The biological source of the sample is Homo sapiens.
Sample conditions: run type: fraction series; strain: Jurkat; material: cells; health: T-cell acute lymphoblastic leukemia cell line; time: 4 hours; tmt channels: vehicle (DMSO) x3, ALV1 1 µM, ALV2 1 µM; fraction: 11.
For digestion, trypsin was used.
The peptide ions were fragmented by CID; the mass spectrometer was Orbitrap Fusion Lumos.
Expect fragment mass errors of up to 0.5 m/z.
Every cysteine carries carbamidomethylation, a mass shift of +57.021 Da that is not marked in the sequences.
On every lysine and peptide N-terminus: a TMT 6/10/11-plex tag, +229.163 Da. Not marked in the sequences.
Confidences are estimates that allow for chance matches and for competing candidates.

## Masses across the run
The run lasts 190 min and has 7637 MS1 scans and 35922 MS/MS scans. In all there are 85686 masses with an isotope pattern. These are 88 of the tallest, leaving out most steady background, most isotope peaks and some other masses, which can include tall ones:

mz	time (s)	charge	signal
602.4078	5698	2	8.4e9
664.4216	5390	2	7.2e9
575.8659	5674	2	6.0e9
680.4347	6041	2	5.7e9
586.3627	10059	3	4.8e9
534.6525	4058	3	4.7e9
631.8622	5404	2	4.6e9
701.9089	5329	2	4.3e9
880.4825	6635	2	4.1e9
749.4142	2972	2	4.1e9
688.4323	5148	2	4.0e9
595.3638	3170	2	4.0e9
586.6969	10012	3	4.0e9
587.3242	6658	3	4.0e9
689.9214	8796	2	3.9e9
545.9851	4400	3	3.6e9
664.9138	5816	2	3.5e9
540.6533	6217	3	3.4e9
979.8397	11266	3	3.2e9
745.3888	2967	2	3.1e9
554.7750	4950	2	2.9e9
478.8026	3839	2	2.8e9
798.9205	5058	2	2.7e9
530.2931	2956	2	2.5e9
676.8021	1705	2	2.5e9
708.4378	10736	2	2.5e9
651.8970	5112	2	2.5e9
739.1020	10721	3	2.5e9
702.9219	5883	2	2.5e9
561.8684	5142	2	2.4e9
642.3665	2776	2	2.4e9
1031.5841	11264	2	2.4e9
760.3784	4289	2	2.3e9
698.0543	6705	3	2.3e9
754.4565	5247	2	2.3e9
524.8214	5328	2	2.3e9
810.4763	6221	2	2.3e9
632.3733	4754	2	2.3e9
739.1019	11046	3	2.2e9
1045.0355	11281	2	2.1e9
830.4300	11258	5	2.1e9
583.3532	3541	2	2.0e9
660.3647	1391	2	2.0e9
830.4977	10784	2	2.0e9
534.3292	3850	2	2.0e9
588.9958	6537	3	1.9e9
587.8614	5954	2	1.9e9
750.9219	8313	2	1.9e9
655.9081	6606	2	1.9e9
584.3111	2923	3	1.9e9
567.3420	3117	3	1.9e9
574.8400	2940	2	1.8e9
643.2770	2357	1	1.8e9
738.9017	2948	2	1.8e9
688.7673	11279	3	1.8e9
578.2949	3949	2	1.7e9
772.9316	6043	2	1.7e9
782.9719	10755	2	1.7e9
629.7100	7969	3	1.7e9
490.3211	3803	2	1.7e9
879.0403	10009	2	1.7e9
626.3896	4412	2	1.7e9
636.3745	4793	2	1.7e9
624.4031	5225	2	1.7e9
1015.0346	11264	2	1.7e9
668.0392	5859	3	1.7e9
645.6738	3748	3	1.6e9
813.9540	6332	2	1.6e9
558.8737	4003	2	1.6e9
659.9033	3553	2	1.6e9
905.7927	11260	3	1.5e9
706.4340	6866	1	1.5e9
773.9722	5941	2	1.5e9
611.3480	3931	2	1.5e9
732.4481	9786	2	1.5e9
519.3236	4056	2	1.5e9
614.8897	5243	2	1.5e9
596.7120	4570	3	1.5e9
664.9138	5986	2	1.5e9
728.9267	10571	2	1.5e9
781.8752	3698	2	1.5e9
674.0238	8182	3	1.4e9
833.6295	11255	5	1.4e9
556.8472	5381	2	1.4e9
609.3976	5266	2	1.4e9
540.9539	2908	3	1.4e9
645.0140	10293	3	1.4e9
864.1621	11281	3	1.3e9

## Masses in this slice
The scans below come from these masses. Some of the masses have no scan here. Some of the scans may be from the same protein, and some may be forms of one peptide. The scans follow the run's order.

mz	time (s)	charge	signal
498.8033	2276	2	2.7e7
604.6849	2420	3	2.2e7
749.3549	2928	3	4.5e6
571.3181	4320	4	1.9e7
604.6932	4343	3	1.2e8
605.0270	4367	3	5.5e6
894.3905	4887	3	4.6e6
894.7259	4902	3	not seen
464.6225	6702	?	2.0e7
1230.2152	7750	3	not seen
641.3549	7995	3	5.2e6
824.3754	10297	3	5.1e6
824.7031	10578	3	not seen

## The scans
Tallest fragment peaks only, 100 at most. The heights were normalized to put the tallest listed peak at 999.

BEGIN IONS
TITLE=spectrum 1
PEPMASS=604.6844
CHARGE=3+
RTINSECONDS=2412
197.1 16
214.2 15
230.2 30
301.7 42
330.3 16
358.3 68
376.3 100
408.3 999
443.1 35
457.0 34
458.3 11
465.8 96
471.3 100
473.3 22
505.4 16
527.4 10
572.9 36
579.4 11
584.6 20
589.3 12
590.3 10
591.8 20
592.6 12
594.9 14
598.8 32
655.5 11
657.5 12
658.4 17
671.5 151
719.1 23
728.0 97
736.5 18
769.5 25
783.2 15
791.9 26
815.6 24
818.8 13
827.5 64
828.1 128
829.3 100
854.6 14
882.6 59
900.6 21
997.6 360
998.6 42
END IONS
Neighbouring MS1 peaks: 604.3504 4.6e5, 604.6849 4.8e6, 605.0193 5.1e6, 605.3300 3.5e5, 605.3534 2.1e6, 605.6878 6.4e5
Matched peaks:
* 376.3 = y1 +K
* 301.7 = y3^2+ +PE
* 815.6 = y5 +GR
* 408.3 = y5^2+
* 465.8 = y6^2+ +N(+0.98)
* 671.5 = y11^2+
* 728.0 = y12^2+ +L
* 358.3 = b1 +Q
* 471.3 = b2 +L
* 655.5 = b4 +PS
* 769.5 = b6 +GG
* 882.6 = b7 +L
* 997.6 = b8 +N(+0.98)
* 584.6 = y3-H2O
* 598.8 = p-H2O^3+
* 998.6 = b8 isotope
Ranked matches:
  QLPSGGLN(+0.98)GRPEK	0.99

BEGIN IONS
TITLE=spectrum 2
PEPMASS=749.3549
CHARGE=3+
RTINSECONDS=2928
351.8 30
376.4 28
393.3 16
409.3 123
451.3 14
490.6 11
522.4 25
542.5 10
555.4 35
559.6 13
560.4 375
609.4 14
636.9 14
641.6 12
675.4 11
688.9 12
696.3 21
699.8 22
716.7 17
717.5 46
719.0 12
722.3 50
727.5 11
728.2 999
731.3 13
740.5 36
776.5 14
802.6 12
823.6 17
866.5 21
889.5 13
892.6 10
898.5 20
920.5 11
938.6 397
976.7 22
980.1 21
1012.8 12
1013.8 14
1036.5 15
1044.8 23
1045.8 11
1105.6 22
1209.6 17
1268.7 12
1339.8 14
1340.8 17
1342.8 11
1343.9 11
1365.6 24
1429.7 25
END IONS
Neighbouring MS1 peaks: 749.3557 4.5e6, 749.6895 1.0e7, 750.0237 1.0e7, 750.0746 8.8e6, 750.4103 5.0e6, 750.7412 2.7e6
Matched peaks:
* 1429.7 = y10
* 351.8 = b2^2+ +KD
* 409.3 = b3^2+ +D
* 555.4 = b5^2+ +YE
* 980.1 = b11^2+
* 560.4 = y8-H2O^2+
Ranked matches:
  KDDYEYCM(+15.99)SEYLR	0.99

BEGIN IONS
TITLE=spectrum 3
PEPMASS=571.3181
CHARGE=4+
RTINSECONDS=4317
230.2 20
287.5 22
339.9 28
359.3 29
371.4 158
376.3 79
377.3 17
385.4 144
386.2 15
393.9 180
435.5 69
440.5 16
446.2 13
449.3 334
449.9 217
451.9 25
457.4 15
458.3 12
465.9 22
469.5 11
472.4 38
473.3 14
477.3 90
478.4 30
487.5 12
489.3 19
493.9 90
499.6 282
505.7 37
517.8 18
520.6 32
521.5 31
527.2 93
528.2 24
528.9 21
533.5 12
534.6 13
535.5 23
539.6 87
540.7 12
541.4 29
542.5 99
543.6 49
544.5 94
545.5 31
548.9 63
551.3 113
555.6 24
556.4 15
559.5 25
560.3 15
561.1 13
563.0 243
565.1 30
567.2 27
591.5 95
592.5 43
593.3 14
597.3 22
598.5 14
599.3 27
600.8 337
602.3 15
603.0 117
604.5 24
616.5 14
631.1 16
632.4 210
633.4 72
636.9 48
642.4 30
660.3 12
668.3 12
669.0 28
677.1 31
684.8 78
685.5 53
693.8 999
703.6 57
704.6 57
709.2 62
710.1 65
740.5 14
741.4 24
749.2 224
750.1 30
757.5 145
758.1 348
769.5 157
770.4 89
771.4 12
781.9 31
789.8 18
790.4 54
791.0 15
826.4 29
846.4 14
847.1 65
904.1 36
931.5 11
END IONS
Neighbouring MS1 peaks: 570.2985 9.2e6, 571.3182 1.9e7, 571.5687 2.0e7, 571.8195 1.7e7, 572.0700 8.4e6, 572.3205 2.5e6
Matched peaks:
* 376.3 = y1 +K
* 477.3 = y2 +T
* 600.8 = y8^2+
* 693.8 = y9^2+ +W
* 757.5 = y10^2+ +Q
* 551.3 = y11^3+ +H
* 472.4 = b2 +EL
* 632.4 = b3 +C
* 769.5 = b4 +H
* 385.4 = b4^2+
* 449.3 = b5^2+ +Q
* 542.5 = b6^2+ +W
* 527.2 = b10^3+
* 603.0 = b12^3+ +IN
* 591.5 = y3 or y8-H2O^2+
* 377.3 = y1 isotope
* 473.3 = b2 isotope
* 478.4 = y2 isotope
* 633.4 = b3 isotope
* 770.4 = b4 isotope
Ranked matches:
  ELCHQWLRPEINTK	0.99

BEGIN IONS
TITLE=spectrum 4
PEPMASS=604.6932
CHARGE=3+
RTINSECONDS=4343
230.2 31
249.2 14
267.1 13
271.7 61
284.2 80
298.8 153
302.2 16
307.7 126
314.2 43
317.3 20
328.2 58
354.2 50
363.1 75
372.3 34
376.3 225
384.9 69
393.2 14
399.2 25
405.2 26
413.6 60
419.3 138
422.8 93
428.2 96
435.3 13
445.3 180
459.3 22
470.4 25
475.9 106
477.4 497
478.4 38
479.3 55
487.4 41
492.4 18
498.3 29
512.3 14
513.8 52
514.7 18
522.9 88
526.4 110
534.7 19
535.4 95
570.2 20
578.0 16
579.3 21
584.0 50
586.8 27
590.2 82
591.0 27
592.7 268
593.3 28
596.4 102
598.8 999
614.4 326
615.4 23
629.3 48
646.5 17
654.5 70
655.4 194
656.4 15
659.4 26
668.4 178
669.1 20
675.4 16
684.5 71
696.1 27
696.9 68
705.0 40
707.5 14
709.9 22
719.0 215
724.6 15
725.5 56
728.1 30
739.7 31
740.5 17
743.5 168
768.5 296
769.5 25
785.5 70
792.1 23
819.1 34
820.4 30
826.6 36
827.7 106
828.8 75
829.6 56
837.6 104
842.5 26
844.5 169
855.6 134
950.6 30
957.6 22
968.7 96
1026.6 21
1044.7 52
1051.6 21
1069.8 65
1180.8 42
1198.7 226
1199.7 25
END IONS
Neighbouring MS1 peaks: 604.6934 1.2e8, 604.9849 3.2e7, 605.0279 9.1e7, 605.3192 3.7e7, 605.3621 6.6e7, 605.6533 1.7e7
Matched peaks:
* 376.3 = y1 +K
* 477.4 = y2 +T
* 614.4 = y3 +H
* 307.7 = y3^2+
* 743.5 = y4 +E
* 372.3 = y4^2+
* 844.5 = y5 +T
* 422.8 = y5^2+
* 957.6 = y6 +L
* 479.3 = y6^2+
* 1044.7 = y7 +S
* 522.9 = y7^2+
* 684.5 = y10^2+ +PLI
* 317.3 = b1 +S
* 445.3 = b2 +Q
* 655.4 = b4 +PL
* 768.5 = b5 +I
* 855.6 = b6 +S
* 968.7 = b7 +L
* 1069.8 = b8 +T
* 535.4 = b8^2+
* 1198.7 = b9 +E
* 668.4 = b10^2+ +H
* 719.0 = b11^2+ +T
* 459.3 = y2-H2O
* 596.4 = y3-H2O
* 725.5 = y4-H2O
* 826.6 = y5-H2O
* 1026.6 = y7-H2O
* 837.6 = b6-H2O
* 419.3 = b6-H2O^2+
* 950.6 = b7-H2O
* 475.9 = b7-H2O^2+
* 1051.6 = b8-H2O
* 526.4 = b8-H2O^2+
* 428.2 = b2-NH3 or b6^2+
* 598.8 = p-H2O^3+
* 478.4 = y2 isotope
* 615.4 = y3 isotope
* 656.4 = b4 isotope
* 769.5 = b5 isotope
* 1199.7 = b9 isotope
Ranked matches:
  SQPLISLTEHTK	0.99

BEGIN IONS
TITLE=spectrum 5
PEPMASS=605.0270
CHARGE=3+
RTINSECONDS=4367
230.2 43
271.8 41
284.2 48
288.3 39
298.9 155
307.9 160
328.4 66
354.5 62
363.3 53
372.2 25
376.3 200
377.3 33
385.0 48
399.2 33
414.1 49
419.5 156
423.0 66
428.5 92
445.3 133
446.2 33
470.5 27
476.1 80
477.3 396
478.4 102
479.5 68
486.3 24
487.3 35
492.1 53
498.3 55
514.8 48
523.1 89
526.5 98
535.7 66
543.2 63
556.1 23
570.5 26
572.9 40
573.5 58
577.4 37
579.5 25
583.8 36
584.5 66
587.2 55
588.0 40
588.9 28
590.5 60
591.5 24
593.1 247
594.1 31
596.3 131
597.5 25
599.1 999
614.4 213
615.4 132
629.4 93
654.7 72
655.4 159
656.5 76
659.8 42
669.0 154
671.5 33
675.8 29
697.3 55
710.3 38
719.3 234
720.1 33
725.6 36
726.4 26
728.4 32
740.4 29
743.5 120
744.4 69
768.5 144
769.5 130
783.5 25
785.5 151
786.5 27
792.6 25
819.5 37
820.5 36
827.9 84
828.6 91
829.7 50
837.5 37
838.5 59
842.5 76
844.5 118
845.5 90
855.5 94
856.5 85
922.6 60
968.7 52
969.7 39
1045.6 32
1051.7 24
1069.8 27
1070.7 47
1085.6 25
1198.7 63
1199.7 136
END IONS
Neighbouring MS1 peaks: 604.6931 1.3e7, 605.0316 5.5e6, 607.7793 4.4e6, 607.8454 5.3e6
Matched peaks:
* 376.3 = y1 +K
* 477.3 = y2 +T
* 614.4 = y3 +H
* 307.9 = y3^2+
* 743.5 = y4 +E
* 844.5 = y5 +T
* 523.1 = y7^2+ +SL
* 579.5 = y8^2+ +I
* 445.3 = b2 +SQ
* 655.4 = b4 +PL
* 768.5 = b5 +I
* 855.5 = b6 +S
* 428.5 = b6^2+
* 968.7 = b7 +L
* 1198.7 = b9 +TE
* 719.3 = b11^2+ +HT
* 596.3 = y3-H2O
* 837.5 = b6-H2O
* 419.5 = b6-H2O^2+
* 526.5 = b8-H2O^2+
* 599.1 = p-H2O^3+
* 377.3 = y1 isotope
* 446.2 = b2 isotope
* 478.4 = y2 isotope
* 656.5 = b4 isotope
* 744.4 = y4 isotope
* 969.7 = b7 isotope
Ranked matches:
  SQPLISLTEHTK as its M+1 isotope	0.99

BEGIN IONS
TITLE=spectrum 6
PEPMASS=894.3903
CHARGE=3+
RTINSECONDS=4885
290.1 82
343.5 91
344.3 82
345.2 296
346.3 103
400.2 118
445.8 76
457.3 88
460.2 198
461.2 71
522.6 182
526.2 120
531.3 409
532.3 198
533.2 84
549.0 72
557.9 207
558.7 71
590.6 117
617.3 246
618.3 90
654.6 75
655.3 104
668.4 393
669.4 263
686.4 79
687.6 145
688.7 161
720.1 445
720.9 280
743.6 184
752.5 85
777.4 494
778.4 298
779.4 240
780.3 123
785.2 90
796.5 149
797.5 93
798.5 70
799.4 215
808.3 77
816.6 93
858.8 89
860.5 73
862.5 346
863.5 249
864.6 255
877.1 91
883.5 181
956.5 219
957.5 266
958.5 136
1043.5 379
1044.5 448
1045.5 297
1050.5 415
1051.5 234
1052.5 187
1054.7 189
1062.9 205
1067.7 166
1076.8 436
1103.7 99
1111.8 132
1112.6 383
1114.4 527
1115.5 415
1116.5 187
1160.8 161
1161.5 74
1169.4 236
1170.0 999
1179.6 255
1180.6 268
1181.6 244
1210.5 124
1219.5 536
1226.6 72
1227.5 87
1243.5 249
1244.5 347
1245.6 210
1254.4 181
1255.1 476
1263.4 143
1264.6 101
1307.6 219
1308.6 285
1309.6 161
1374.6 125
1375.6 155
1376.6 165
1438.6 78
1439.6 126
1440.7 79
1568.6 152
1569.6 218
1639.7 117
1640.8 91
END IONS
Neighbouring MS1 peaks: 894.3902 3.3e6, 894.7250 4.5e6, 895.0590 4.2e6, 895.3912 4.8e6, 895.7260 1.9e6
Matched peaks:
* 345.2 = y3 +VAR
* 460.2 = y4 +D
* 531.3 = y5 +A
* 668.4 = y6 +H
* 796.5 = y7 +Q
* 956.5 = y8 +C
* 1043.5 = y9 +S
* 1114.4 = y10 +A
* 557.9 = y10^2+
* 1243.5 = y11 +E
* 1374.6 = y12 +M
* 816.6 = y14^2+ +EQ
* 457.3 = b2 +NL
* 617.3 = b3 +C
* 777.4 = b4 +C
* 445.8 = b5^2+ +L
* 1050.5 = b6 +C
* 1179.6 = b7 +E
* 1307.6 = b8 +Q
* 654.6 = b8^2+
* 1438.6 = b9 +M
* 1111.8 = b16^2+
* 1254.4 = b19^2+ +DVA
* 549.0 = y10-H2O^2+
* 1226.6 = y11-NH3
* 1161.5 = b7-H2O
* 1169.4 = y19^2+ or b17^2+
* 461.2 = y4 isotope
* 618.3 = b3 isotope
* 797.5 = y7 isotope
* 1051.5 = b6 isotope
* 1115.5 = y10 isotope
Ranked matches:
  NLCCLCEQMEASCQHADVAR	0.99

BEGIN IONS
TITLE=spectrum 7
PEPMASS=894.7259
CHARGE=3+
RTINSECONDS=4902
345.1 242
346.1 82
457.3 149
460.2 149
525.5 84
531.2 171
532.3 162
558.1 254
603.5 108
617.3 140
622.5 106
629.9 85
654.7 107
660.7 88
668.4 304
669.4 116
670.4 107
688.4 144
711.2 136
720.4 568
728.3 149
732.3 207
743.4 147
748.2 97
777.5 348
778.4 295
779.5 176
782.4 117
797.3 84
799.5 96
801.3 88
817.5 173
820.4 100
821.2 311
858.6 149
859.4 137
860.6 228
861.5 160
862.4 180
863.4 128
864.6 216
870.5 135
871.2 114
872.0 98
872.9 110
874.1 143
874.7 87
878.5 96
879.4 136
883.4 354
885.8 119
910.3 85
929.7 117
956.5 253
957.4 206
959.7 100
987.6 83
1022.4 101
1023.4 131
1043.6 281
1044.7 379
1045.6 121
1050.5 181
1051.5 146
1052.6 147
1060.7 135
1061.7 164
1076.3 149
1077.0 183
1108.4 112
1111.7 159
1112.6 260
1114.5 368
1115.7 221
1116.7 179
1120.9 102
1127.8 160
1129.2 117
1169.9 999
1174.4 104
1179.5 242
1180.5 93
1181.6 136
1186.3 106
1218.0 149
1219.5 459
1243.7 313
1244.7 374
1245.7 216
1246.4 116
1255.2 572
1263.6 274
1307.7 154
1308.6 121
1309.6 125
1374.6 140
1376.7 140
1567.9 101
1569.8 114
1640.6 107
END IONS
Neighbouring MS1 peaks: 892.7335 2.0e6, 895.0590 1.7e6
Matched peaks:
* 531.2 = y5
* 668.4 = y6 +H
* 956.5 = y8 +CQ
* 1043.6 = y9 +S
* 1114.5 = y10 +A
* 558.1 = y10^2+
* 1243.7 = y11 +E
* 622.5 = y11^2+
* 1374.6 = y12 +M
* 1169.9 = y19^2+
* 457.3 = b2 +NL
* 617.3 = b3 +C
* 777.5 = b4 +C
* 1050.5 = b6 +LC
* 1179.5 = b7 +E
* 1307.7 = b8 +Q
* 1076.3 = b15^2+
* 1111.7 = b16^2+ +A
* 669.4 = y6 isotope
* 1051.5 = b6 isotope
* 1115.7 = y10 isotope
* 1180.5 = b7 isotope
* 1308.6 = b8 isotope
Ranked matches:
  NLCCLCEQMEASCQHADVAR as its M+1 isotope	0.98

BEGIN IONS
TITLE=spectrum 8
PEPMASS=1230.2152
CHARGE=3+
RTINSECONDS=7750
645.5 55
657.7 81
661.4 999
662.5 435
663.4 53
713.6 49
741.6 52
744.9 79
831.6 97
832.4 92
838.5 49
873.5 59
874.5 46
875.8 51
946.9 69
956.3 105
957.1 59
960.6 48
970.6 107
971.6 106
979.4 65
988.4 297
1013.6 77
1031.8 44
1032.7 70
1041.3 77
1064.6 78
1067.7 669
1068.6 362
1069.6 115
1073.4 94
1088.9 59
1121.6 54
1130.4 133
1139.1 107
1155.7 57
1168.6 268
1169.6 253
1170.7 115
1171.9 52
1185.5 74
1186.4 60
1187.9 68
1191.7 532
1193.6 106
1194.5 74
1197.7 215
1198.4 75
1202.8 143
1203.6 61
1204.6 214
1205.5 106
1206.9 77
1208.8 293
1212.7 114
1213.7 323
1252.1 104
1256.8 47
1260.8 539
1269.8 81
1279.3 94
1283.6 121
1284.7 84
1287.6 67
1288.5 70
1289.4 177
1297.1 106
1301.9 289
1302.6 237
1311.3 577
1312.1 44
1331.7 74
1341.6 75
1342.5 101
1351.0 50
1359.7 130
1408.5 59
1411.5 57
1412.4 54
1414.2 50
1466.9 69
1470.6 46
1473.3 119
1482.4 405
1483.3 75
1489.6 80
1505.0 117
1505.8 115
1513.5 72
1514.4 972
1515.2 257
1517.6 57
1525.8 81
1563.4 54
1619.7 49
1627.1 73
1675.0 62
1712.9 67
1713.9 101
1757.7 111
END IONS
Matched peaks:
* 661.4 = y5
* 873.5 = y7 +PD
* 970.6 = y8 +P
* 1067.7 = y9 +P
* 1168.6 = y10 +T
* 1283.6 = y11 +D
* 1712.9 = y15
* 831.6 = b5
* 960.6 = b6 +E
* 1204.6 = b8 +ED
* 1341.6 = b9 +H
* 744.9 = b10^2+ +M(+15.99)
* 988.4 = b14^2+
* 1139.1 = b17^2+ +STL
* 1260.8 = b19^2+ +QD
* 1311.3 = b20^2+ +T
* 1359.7 = b21^2+ +P
* 1514.4 = b24^2+ +PPD
* 1757.7 = b28^2+
* 1470.6 = b10-H2O
* 1073.4 = b16-H2O^2+
* 662.5 = y5 isotope
* 1068.6 = y9 isotope
* 1205.5 = b8 isotope
* 1284.7 = y11 isotope
Ranked matches:
  VEEEDEEDHM(+15.99)WGQ(+0.98)DSTLQDTPPPDPEIFR as its M+1 isotope	0.85
  VEEEDEEDHM(+15.99)WGQDSTLQ(+0.98)DTPPPDPEIFR as its M+1 isotope	0.05

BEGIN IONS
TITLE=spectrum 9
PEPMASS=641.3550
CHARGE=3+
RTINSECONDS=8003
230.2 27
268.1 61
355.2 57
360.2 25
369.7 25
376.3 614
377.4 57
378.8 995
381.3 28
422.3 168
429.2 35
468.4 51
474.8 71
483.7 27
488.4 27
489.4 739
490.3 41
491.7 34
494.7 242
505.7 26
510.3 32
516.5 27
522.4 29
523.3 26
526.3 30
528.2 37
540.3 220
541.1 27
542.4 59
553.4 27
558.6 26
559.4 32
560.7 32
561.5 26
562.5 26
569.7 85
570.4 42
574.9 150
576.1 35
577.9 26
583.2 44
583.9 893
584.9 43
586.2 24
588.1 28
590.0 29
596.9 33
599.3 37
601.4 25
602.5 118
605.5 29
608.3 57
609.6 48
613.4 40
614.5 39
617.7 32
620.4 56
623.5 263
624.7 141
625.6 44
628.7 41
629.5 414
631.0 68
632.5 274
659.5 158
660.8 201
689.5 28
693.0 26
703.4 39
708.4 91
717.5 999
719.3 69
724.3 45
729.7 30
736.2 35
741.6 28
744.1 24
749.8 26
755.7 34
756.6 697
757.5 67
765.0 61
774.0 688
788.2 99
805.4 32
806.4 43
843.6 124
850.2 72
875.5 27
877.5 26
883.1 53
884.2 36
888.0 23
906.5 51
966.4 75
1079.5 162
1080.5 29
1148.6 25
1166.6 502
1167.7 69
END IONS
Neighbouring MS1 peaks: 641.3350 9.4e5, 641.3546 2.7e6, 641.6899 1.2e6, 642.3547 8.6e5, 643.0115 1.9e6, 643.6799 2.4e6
Matched peaks:
* 376.3 = y1 +K
* 489.4 = y2 +I
* 659.5 = y4 +GL
* 756.6 = y5 +P
* 378.8 = y5^2+
* 843.6 = y6 +S
* 422.3 = y6^2+
* 559.4 = b3 +DTL
* 719.3 = b4 +C
* 806.4 = b5 +S
* 1079.5 = b7 +CL
* 540.3 = b7^2+
* 1166.6 = b8 +S
* 583.9 = b8^2+
* 632.5 = b9^2+ +P
* 660.8 = b10^2+ +G
* 717.5 = b11^2+ +L
* 774.0 = b12^2+ +I
* 574.9 = b8-H2O^2+
* 623.5 = b9-H2O^2+
* 708.4 = b11-H2O^2+
* 602.5 = y3 or y9^2+
* 377.4 = y1 isotope
* 490.3 = y2 isotope
* 757.5 = y5 isotope
* 1080.5 = b7 isotope
* 1167.7 = b8 isotope
Ranked matches:
  DTLCSCLSPGLIK	0.99

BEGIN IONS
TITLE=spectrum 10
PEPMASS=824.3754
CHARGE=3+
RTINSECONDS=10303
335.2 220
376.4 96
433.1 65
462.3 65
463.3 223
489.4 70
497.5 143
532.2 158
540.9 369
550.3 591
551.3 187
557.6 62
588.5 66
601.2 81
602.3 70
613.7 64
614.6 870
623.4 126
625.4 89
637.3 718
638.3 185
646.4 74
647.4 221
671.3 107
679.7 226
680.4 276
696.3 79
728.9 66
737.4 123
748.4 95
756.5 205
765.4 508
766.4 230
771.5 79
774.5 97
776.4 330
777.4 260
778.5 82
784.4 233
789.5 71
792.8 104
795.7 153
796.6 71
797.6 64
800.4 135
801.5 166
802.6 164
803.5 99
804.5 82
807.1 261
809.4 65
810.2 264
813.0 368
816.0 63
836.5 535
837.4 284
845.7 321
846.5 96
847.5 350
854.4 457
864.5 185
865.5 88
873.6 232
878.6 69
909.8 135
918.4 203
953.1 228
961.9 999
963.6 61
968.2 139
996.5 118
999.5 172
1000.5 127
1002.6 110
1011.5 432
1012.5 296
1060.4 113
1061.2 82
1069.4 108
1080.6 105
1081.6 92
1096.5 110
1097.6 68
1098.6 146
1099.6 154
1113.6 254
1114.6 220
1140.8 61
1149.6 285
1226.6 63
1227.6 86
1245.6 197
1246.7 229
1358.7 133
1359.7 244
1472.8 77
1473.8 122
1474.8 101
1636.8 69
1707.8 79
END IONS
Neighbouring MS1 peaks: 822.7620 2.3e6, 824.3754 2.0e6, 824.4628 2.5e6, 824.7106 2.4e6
Matched peaks:
* 335.2 = y2 +CR
* 463.3 = y3 +Q
* 550.3 = y4 +S
* 637.3 = y5 +S
* 765.4 = y6 +Q
* 836.5 = y7 +A
* 999.5 = y8 +Y
* 1113.6 = y9 +N
* 557.6 = y9^2+
* 1226.6 = y10 +L
* 646.4 = b4
* 864.5 = b6 +MS
* 1011.5 = b7 +F
* 1098.6 = b8 +S
* 1245.6 = b9 +F
* 623.4 = b9^2+
* 1358.7 = b10 +L
* 1472.8 = b11 +N
* 854.4 = b13^2+ +YA
* 961.9 = b15^2+ +QS
* 748.4 = y6-NH3
* 1096.5 = y9-NH3
* 1080.6 = b8-H2O
* 1227.6 = b9-H2O
* 809.4 = b12-H2O^2+
* 532.2 = b3 or y4-H2O
* 847.5 = b6-NH3 or y14^2+
* 551.3 = y4 isotope
* 638.3 = y5 isotope
* 766.4 = y6 isotope
* 837.4 = y7 isotope
* 865.5 = b6 isotope
* 1000.5 = y8 isotope
* 1012.5 = b7 isotope
* 1097.6 = y9-NH3 isotope
* 1114.6 = y9 isotope
Ranked matches:
  NGMNMSFSFLNYAQSSQCR	0.99

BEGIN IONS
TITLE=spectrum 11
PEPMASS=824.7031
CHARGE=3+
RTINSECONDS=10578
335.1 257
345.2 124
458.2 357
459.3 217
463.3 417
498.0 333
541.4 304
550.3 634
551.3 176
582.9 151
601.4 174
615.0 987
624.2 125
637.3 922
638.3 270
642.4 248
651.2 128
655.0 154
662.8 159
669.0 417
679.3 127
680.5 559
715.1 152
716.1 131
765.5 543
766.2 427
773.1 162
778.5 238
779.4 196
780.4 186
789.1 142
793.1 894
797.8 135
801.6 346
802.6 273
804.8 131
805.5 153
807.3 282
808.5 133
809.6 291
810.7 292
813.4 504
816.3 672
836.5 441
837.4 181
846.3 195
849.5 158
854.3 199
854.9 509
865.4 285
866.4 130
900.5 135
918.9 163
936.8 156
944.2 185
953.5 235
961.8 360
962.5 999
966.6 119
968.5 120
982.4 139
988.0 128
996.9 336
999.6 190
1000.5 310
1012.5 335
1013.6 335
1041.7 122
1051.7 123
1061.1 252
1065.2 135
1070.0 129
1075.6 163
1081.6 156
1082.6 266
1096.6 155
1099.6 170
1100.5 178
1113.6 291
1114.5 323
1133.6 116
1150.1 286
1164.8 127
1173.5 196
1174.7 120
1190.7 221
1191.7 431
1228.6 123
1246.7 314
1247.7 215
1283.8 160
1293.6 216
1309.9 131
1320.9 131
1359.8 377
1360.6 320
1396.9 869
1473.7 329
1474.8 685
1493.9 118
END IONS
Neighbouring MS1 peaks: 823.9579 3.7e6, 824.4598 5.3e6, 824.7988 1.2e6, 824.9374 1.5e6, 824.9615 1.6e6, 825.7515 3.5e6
Against scan 10, this peptide measures about 0.98 Da heavier. Recurring here: that scan's y2, y3, y4, y5, y6, y7, y8 and y9.
Matched peaks:
* 335.1 = y2 +CR
* 463.3 = y3 +Q
* 550.3 = y4 +S
* 637.3 = y5 +S
* 765.5 = y6 +Q
* 836.5 = y7 +A
* 999.6 = y8 +Y
* 1113.6 = y9 +N
* 804.8 = y13^2+
* 345.2 = b1 +N(+0.98)
* 778.5 = b5
* 865.4 = b6 +S
* 1012.5 = b7 +F
* 1099.6 = b8 +S
* 1246.7 = b9 +F
* 1359.8 = b10 +L
* 680.5 = b10^2+
* 1473.7 = b11 +N
* 982.4 = y8-NH3
* 1082.6 = b8-NH3
* 1228.6 = b9-H2O
* 615.0 = b9-H2O^2+
* 551.3 = y4 isotope
* 638.3 = y5 isotope
* 837.4 = y7 isotope
* 866.4 = b6 isotope
* 1247.7 = b9 isotope
* 1360.6 = b10 isotope
Ranked matches:
  N(+0.98)GMNMSFSFLNYAQSSQCR	0.95

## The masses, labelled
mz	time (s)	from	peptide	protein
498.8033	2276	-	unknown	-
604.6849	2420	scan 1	QLPSGGLN(+0.98)GRPEK	RABGGTB
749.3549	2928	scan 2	KDDYEYCM(+15.99)SEYLR	RABGGTB
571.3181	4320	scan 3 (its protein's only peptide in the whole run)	ELCHQWLRPEINTK	ZKSCAN1 (rests on one peptide)
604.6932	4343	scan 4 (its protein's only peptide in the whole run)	SQPLISLTEHTK	WDR76 (rests on one peptide)
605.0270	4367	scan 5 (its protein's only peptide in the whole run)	SQPLISLTEHTK as its M+1 isotope	WDR76 (rests on one peptide)
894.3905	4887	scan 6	NLCCLCEQMEASCQHADVAR	FANCA
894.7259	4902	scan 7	NLCCLCEQMEASCQHADVAR as its M+1 isotope	FANCA
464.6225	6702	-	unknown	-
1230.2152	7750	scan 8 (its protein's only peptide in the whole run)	VEEEDEEDHM(+15.99)WGQ(+0.98)DSTLQDTPPPDPEIFR as its M+1 isotope	ZKSCAN1 (rests on one peptide)
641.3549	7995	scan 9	DTLCSCLSPGLIK	FANCA
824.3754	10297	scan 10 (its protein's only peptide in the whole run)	NGMNMSFSFLNYAQSSQCR	MEMO1 (rests on one peptide)
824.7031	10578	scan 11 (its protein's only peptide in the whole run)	N(+0.98)GMNMSFSFLNYAQSSQCR	MEMO1 (rests on one peptide)

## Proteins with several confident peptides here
- Scans 1 and 2: 2 peptides of Geranylgeranyl transferase type-2 subunit beta (RABGGTB, P53611). These scans cover residues 34-46 and 223-235 of its 331 residues.
- Scans 3 and 8: 2 peptides of Zinc finger protein with KRAB and SCAN domains 1 (ZKSCAN1, P17029). These scans cover residues 28-56 and 79-92 of its 563 residues.
- Scans 6, 7 and 9: 2 peptides of Fanconi anemia group A protein (FANCA, O15360). These scans cover residues 213-232 and 854-866 of its 1455 residues.